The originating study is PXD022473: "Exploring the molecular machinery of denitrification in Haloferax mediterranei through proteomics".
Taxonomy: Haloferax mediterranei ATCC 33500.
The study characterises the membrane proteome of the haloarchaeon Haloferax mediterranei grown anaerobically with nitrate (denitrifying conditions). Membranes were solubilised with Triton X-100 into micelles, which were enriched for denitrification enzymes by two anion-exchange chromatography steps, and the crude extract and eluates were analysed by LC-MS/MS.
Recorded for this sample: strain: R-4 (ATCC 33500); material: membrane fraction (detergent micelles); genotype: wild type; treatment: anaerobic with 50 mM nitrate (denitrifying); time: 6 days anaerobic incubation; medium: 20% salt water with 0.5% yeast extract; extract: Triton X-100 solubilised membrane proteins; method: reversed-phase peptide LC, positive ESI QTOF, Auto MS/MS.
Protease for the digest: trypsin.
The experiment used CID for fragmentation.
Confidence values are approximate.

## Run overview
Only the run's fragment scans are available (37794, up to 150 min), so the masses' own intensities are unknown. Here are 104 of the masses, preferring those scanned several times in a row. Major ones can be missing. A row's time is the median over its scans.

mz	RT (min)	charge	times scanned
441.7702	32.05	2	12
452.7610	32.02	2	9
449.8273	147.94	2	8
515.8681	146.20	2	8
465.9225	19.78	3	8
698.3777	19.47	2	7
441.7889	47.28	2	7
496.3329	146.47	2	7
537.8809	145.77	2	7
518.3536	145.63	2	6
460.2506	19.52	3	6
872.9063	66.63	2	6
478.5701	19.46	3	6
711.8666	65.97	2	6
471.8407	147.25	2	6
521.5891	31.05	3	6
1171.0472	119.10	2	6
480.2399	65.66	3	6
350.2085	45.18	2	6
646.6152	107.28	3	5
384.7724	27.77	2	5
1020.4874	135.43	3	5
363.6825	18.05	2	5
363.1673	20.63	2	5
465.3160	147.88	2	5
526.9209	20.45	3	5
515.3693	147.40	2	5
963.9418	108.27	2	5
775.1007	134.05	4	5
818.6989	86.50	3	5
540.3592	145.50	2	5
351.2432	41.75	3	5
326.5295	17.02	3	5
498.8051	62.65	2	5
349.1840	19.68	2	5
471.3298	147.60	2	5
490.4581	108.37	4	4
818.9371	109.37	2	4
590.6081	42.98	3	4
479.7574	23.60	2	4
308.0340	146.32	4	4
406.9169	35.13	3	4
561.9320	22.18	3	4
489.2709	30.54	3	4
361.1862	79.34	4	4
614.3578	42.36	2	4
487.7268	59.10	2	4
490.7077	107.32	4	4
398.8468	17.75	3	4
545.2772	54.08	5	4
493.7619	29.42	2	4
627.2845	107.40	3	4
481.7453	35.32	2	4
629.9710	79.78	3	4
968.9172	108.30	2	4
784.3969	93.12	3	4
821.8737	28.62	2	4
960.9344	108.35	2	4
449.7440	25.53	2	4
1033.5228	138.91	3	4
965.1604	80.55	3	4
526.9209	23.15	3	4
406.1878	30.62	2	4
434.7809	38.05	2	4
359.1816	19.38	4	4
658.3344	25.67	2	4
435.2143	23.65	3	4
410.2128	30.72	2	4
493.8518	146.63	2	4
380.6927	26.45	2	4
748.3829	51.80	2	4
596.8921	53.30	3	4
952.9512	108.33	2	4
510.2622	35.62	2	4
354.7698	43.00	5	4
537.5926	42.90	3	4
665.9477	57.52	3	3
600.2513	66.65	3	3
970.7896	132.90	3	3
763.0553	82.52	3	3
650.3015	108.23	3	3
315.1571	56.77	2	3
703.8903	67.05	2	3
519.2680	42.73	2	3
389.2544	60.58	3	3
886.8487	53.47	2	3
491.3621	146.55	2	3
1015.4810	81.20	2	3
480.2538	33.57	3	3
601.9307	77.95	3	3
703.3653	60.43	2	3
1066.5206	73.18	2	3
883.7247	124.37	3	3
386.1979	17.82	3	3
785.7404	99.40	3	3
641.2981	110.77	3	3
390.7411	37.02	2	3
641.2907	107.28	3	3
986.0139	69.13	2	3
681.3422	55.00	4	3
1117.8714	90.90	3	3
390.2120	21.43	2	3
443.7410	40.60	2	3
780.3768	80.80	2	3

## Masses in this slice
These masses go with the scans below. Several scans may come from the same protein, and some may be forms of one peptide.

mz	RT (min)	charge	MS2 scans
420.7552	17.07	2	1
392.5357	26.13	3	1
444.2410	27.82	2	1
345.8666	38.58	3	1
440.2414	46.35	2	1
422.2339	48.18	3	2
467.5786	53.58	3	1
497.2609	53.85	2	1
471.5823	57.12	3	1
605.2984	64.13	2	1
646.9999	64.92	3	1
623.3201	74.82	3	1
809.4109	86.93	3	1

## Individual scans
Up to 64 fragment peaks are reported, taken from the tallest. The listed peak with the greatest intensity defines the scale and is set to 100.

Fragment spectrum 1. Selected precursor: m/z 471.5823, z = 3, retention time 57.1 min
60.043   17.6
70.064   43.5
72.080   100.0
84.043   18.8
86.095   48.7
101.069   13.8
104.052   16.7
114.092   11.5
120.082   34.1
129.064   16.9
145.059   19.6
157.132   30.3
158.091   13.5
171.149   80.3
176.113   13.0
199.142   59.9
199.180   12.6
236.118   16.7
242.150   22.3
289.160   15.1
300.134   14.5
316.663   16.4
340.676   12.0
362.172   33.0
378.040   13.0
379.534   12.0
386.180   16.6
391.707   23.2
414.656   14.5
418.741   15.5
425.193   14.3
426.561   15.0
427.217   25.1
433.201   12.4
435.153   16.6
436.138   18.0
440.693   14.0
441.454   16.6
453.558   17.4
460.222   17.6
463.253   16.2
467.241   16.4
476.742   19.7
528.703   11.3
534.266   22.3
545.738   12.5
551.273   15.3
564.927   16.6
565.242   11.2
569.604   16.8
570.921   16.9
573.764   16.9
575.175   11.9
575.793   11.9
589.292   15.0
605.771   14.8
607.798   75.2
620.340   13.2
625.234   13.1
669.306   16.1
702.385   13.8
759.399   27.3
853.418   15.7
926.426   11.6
Peptide call: VVFDVALGHADNR
Probability: 90%
Peak annotations: y(2) = 289.160 | y(6) = 669.306 | y(8) = 853.418 | y(8) 2+ = 427.217 | y(10) 2+ = 534.266 | y(11) 2+ = 607.798 | b(2) = 199.142 | y(1)-NH3 = 158.091 | y(3)-H2O = 386.180 | a(2) = 171.149 | internal ALG = 242.150 | internal VFD = 362.172 | immonium V = 72.080 | immonium L/I = 86.095 | immonium F = 120.082

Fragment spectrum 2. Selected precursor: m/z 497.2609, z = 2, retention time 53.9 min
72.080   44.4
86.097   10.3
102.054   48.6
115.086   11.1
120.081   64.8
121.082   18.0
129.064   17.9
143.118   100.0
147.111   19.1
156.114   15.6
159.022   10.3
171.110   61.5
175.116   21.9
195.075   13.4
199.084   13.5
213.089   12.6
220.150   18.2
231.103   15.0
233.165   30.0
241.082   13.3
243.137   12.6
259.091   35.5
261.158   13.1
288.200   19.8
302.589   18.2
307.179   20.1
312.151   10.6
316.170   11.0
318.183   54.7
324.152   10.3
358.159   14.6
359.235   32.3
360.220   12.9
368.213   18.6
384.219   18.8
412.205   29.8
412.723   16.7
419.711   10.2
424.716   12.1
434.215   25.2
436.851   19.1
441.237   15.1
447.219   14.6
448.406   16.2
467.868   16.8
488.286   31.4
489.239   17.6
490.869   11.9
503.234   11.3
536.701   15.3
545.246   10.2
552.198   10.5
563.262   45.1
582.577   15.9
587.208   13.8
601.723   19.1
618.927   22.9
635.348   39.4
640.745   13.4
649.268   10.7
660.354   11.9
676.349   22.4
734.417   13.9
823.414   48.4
Peptide call: AVFLEMQR
Probability: 98%
Peak annotations: y(1) = 175.116 | y(3) = 434.215 | y(4) = 563.262 | y(5) = 676.349 | y(6) = 823.414 | y(6) 2+ = 412.205 | b(2) = 171.110 | b(3) = 318.183 | y(4)-H2O = 545.246 | a(2) = 143.118 | immonium V = 72.080 | immonium L/I = 86.097 | immonium E = 102.054 | immonium F = 120.081 | immonium F 13C = 121.082

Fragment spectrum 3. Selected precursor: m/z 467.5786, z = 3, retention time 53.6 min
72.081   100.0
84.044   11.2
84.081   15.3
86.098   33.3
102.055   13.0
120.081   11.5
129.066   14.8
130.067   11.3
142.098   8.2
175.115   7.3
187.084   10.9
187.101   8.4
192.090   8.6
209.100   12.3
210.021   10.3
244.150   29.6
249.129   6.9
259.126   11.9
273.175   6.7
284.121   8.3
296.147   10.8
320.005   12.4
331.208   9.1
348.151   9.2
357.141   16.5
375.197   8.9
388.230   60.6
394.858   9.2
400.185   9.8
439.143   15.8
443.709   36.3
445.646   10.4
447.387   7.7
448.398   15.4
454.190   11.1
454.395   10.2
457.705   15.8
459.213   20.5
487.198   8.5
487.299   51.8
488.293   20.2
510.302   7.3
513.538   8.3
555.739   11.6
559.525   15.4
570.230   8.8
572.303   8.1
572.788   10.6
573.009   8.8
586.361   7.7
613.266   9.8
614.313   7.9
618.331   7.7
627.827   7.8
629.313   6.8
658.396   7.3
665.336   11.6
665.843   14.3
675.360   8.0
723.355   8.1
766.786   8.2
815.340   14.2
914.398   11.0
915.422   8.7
Peptide call: AGEYHWAVVGGVR
Probability: 99%
Peak annotations: y(1) = 175.115 | y(3) = 331.208 | y(4) = 388.230 | y(5) = 487.299 | y(5) 2+ = 244.150 | y(6) = 586.361 | y(10) 2+ = 572.303 | y(12) 2+ = 665.336 | b(2) = 129.066 | b(7) = 815.340 | b(8) = 914.398 | b(8) 2+ = 457.705 | y(11)-H2O 2+ = 627.827 | immonium V = 72.081 | immonium E-H2O = 84.044 | immonium E = 102.055 | y(12) 2+ 13C = 665.843

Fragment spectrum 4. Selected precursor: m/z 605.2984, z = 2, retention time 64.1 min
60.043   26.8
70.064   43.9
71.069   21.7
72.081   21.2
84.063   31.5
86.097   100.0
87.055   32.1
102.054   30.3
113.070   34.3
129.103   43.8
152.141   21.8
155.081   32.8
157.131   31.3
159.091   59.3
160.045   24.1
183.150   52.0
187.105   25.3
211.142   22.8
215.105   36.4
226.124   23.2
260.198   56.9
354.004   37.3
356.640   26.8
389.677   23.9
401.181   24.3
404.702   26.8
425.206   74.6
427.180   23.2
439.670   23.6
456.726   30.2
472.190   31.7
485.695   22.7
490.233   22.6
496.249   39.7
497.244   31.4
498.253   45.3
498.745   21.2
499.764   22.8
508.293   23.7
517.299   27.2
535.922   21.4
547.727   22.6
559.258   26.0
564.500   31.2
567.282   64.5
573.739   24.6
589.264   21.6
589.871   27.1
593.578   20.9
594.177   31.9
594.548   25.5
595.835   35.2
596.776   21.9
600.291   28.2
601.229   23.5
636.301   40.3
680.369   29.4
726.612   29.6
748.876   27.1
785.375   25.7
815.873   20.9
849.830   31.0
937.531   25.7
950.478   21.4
Peptide call: VDWELAASYR
Probability: 99%
Peak annotations: y(3) = 425.206 | y(4) = 496.249 | y(5) = 567.282 | y(6) = 680.369 | y(8) 2+ = 498.253 | b(2) = 215.105 | b(3) = 401.181 | b(7) = 785.375 | a(2) = 187.105 | p-NH3 2+ = 596.776 | immonium S = 60.043 | immonium V = 72.081 | immonium L/I = 86.097 | immonium E = 102.054 | immonium W = 159.091

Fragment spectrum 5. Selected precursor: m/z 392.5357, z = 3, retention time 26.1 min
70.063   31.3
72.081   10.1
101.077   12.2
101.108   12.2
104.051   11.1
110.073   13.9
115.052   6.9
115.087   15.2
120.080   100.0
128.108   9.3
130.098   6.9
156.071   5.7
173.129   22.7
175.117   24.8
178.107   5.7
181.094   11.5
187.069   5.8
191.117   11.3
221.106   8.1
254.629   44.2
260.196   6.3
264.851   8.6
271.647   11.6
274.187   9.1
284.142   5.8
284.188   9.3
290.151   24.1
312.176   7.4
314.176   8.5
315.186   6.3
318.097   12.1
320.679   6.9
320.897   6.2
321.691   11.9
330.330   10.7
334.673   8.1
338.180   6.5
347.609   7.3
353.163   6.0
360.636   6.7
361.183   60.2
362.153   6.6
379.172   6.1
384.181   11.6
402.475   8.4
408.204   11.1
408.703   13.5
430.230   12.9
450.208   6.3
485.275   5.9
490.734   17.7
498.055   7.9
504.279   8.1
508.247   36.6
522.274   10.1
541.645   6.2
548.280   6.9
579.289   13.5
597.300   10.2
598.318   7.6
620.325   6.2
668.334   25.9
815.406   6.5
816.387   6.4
Peptide call: SLHTTGAFADR
Probability: 99%
Peak annotations: y(1) = 175.117 | y(2) = 290.151 | y(3) = 361.183 | y(3) 2+ = 181.094 | y(4) = 508.247 | y(4) 2+ = 254.629 | y(5) = 579.289 | b(3) = 338.180 | b(6) = 597.300 | b(7) = 668.334 | b(7) 2+ = 334.673 | b(8) = 815.406 | b(8) 2+ = 408.204 | b(5)-H2O = 522.274 | a(2) = 173.129 | immonium H = 110.073 | immonium F = 120.080

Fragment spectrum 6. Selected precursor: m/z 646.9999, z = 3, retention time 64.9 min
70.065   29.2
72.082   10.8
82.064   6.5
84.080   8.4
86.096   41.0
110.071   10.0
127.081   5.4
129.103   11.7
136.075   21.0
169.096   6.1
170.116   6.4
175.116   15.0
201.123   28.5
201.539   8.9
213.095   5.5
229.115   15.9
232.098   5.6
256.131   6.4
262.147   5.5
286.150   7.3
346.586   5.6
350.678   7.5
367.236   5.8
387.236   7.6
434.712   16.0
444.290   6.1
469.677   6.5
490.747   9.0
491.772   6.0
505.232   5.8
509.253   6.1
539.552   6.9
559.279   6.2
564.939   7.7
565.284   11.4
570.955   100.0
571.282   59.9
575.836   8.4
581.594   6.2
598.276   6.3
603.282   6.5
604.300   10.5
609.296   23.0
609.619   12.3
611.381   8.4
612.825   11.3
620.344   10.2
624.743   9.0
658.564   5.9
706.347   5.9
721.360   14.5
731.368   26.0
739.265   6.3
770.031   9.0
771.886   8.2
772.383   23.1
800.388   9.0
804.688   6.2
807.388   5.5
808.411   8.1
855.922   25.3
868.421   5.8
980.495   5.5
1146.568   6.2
Peptide call: IDPATSMLEIHPGTATER
Probability: 90%
Peak annotations: y(1) = 175.116 | y(7) = 731.368 | y(8) = 868.421 | y(8) 2+ = 434.712 | y(13) 2+ = 721.360 | y(14) 2+ = 771.886 | y(15) 2+ = 807.388 | y(16) 2+ = 855.922 | y(17) 3+ = 609.296 | b(2) = 229.115 | y(2)-H2O = 286.150 | y(5)-H2O = 559.279 | a(2) = 201.123 | immonium P = 70.065 | immonium L/I = 86.096 | immonium H = 110.071

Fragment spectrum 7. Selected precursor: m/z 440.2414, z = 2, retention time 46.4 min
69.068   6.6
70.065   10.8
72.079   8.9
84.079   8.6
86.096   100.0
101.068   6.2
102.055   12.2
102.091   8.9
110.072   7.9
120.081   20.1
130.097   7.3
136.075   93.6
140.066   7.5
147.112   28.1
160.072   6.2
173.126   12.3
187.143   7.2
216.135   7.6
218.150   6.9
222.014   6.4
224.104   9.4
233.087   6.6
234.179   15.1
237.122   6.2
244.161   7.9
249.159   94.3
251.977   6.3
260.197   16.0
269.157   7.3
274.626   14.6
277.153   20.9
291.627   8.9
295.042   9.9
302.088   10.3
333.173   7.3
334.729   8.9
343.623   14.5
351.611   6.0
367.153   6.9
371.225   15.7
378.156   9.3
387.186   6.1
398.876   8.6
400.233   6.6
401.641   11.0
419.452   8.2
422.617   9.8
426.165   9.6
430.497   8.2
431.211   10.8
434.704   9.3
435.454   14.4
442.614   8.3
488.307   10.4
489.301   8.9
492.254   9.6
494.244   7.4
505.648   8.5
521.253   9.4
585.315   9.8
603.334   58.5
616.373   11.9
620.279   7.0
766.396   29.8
Peptide call: LYDVELK
Probability: 90%
Peak annotations: y(1) = 147.112 | y(2) = 260.197 | y(4) = 488.307 | y(5) = 603.334 | y(6) = 766.396 | b(2) = 277.153 | y(3)-H2O = 371.225 | a(2) = 249.159 | immonium V = 72.079 | immonium L/I = 86.096 | immonium E = 102.055 | immonium Y = 136.075

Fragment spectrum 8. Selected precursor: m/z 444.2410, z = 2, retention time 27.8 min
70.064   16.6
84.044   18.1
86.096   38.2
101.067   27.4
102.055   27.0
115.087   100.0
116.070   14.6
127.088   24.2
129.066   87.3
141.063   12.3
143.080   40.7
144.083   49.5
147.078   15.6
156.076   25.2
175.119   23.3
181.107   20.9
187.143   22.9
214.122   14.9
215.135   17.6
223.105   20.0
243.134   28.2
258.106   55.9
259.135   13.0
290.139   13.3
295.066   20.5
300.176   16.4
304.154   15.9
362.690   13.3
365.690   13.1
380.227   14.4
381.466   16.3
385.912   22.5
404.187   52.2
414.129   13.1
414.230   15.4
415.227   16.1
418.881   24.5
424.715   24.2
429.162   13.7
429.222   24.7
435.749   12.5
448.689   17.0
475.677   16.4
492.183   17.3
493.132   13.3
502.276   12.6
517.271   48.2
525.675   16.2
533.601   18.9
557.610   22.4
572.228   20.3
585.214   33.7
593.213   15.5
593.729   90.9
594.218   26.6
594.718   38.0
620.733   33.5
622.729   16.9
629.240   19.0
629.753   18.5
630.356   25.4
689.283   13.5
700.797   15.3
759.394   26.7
Peptide call: GAELLNDR
Probability: 90%
Peak annotations: y(1) = 175.119 | y(3) = 404.187 | y(4) = 517.271 | y(5) = 630.356 | y(6) = 759.394 | b(2) = 129.066 | b(3) = 258.106 | immonium E-H2O = 84.044 | immonium L/I = 86.096 | immonium E = 102.055

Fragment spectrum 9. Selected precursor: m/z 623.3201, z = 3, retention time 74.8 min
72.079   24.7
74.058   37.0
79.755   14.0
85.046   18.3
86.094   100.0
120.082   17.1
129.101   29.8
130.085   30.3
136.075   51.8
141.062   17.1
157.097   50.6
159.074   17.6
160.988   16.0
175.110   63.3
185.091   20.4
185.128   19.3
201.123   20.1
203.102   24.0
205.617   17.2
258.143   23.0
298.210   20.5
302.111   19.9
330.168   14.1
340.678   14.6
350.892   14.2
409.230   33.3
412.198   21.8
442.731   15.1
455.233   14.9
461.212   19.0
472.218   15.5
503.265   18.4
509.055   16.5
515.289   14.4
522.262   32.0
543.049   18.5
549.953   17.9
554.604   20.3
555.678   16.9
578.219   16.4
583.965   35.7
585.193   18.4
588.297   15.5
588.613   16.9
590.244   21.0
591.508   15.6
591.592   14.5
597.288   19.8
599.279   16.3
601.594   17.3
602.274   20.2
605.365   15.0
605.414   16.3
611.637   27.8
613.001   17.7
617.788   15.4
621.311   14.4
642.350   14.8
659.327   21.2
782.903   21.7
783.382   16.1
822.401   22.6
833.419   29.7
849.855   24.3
Peptide call: TTTGPFGVALTYSYPHR
Probability: 90%
Peak annotations: y(3) = 409.230 | y(5) = 659.327 | y(5) 2+ = 330.168 | y(6) = 822.401 | y(14) 2+ = 782.903 | y(15) 2+ = 833.419 | b(2) = 203.102 | b(2)-H2O = 185.091 | a(2) = 175.110 | immonium V = 72.079 | immonium L/I = 86.094 | immonium F = 120.082 | immonium Y = 136.075

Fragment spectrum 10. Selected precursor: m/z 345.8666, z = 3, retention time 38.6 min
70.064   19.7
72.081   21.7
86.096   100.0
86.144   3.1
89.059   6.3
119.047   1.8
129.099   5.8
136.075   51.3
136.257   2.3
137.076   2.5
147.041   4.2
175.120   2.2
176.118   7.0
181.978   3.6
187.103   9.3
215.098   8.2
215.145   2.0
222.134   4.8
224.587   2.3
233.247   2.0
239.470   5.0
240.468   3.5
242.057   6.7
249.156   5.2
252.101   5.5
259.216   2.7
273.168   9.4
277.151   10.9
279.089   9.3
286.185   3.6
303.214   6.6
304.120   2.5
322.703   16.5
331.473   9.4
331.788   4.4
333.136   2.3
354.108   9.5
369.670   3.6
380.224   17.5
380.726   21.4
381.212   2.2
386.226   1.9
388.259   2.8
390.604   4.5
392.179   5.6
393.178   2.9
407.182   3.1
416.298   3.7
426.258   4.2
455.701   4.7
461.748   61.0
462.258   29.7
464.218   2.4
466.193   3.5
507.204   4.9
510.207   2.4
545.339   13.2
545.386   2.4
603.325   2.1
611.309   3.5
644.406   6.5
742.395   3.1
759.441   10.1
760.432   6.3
Against scan 7, this peptide measures about 156.11 Da heavier. Recurring here: that scan's b(2). Moved by the same mass: scan 7's y(1) to 303.214 (y(2) here), y(2) to 416.298 (y(3) here), y(4) to 644.406 (y(5) here), y(5) to 759.441 (y(6) here).
Peptide call: LYDVELKR
Probability: 99%
Peak annotations: y(1) = 175.120 | y(2) = 303.214 | y(3) = 416.298 | y(4) = 545.339 | y(5) = 644.406 | y(5) 2+ = 322.703 | y(6) = 759.441 | y(6) 2+ = 380.224 | y(7) 2+ = 461.748 | b(2) = 277.151 | b(3) = 392.179 | y(2)-NH3 = 286.185 | a(2) = 249.156 | internal YDVE = 507.204 | immonium V = 72.081 | immonium L/I = 86.096 | immonium Y = 136.075 | immonium Y 13C = 137.076

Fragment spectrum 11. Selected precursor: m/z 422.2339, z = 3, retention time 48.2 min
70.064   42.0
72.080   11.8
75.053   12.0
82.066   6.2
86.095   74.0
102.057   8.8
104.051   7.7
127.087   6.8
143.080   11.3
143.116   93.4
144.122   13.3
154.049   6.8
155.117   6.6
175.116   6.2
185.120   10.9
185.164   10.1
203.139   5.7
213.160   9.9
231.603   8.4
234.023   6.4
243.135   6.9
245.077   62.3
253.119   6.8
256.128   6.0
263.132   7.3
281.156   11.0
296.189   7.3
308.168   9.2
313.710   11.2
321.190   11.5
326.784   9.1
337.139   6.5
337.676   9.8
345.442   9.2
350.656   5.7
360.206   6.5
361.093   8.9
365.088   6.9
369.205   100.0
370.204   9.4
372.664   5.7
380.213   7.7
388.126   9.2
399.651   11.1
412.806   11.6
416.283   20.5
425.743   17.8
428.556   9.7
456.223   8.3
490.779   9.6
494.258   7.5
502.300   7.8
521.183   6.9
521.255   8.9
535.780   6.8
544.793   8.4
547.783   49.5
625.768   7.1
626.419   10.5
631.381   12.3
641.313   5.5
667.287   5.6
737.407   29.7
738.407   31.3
Peptide call: GIDELPGTHLGR
Probability: 70%
Other contenders: something else (30%)
Peak annotations: y(1) = 175.116 | y(7) = 737.407 | y(7) 2+ = 369.205 | y(8) 2+ = 425.743 | y(10) 2+ = 547.783 | y(7)-H2O 2+ = 360.206 | a(2) = 143.116 | internal EL = 243.135 | internal DE = 245.077 | internal PGT = 256.128 | internal HLG = 308.168 | immonium P = 70.064 | immonium L/I = 86.095

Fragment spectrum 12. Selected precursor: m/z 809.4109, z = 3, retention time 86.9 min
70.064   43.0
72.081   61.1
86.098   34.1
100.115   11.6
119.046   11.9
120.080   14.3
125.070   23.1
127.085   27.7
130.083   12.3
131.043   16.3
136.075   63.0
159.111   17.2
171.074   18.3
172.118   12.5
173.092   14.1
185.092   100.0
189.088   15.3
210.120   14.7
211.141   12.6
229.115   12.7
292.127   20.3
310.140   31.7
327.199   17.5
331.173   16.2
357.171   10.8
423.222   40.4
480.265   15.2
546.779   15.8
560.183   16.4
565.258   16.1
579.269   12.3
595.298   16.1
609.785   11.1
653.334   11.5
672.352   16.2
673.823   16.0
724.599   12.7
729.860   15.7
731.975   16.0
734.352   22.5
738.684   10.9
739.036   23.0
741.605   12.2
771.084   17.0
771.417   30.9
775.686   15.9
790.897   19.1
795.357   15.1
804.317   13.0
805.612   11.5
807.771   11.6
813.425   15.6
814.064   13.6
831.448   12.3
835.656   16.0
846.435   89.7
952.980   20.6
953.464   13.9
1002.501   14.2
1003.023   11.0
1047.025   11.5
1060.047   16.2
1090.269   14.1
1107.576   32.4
Peptide call: DPPLVEDRPDAVYLPAITEGMK
Probability: 90%
Peak annotations: y(5) = 565.258 | y(8) = 846.435 | y(9) 2+ = 480.265 | y(17) 2+ = 952.980 | y(18) 2+ = 1002.501 | y(20) 2+ = 1107.576 | b(3) = 310.140 | b(4) = 423.222 | b(13) 2+ = 734.352 | b(14) 2+ = 790.897 | b(3)-H2O = 292.127 | a(2) = 185.092 | immonium P = 70.064 | immonium V = 72.081 | immonium L/I = 86.098 | immonium Y = 136.075

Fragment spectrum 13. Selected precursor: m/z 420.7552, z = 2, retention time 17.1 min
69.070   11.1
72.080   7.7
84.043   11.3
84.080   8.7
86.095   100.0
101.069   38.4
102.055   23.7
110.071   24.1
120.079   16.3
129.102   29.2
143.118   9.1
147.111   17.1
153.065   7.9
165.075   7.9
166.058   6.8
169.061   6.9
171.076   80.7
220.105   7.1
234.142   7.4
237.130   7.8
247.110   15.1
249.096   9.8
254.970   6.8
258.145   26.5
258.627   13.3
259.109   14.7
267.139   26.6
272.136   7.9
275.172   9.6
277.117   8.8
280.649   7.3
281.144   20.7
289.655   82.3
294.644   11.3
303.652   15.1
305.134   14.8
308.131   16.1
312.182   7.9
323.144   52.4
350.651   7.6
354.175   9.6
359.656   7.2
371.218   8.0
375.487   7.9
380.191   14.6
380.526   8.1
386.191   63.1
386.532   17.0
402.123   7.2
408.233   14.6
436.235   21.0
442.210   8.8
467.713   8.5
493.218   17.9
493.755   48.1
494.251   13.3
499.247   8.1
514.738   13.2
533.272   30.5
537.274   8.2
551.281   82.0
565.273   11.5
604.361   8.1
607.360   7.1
Peptide call: VHIGTVSK
Probability: 90%
Peak annotations: y(1) = 147.111 | y(2) = 234.142 | y(6) = 604.361 | y(7) 2+ = 371.218 | b(2) = 237.130 | b(6) = 607.360 | y(1)-H2O = 129.102 | immonium V = 72.080 | immonium K-NH3 = 84.080 | immonium L/I = 86.095 | immonium H = 110.071

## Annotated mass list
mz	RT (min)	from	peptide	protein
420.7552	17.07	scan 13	VHIGTVSK	Iron transporter (M0IN56)
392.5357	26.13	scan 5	SLHTTGAFADR	Iron transporter (M0IN56)
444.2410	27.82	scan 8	GAELLNDR	Uncharacterized protein (I3R5J5)
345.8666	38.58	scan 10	LYDVELKR	Iron transporter (M0IN56)
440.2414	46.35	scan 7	LYDVELK	Iron transporter (M0IN56)
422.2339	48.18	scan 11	GIDELPGTHLGR (uncertain)	Iron transporter (M0IN56), if the peptide is right
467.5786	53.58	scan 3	AGEYHWAVVGGVR	Uncharacterized protein (I3R5J5)
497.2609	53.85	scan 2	AVFLEMQR	Uncharacterized protein (I3R5J5)
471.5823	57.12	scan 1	VVFDVALGHADNR	Uncharacterized protein (I3R5J5)
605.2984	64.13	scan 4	VDWELAASYR	Uncharacterized protein (I3R5J5)
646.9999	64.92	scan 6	IDPATSMLEIHPGTATER	Uncharacterized protein (I3R5J5)
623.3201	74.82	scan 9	TTTGPFGVALTYSYPHR	Iron transporter (M0IN56)
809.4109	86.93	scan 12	DPPLVEDRPDAVYLPAITEGMK	Iron transporter (M0IN56)

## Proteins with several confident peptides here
- Scans 1, 2, 3, 4, 6 and 8: 6 peptides of Uncharacterized protein (HFX_1801, I3R5J5). These scans cover residues 134-146, 226-243, 396-416, 437-444 and 509-518 of its 879 residues.
- Scans 5, 7, 9, 10, 12 and 13: 6 peptides of Iron transporter (C439_18213, M0IN56). These scans cover residues 46-67, 72-88, 173-191 and 209-216 of its 369 residues. Scan 11 may belong here too.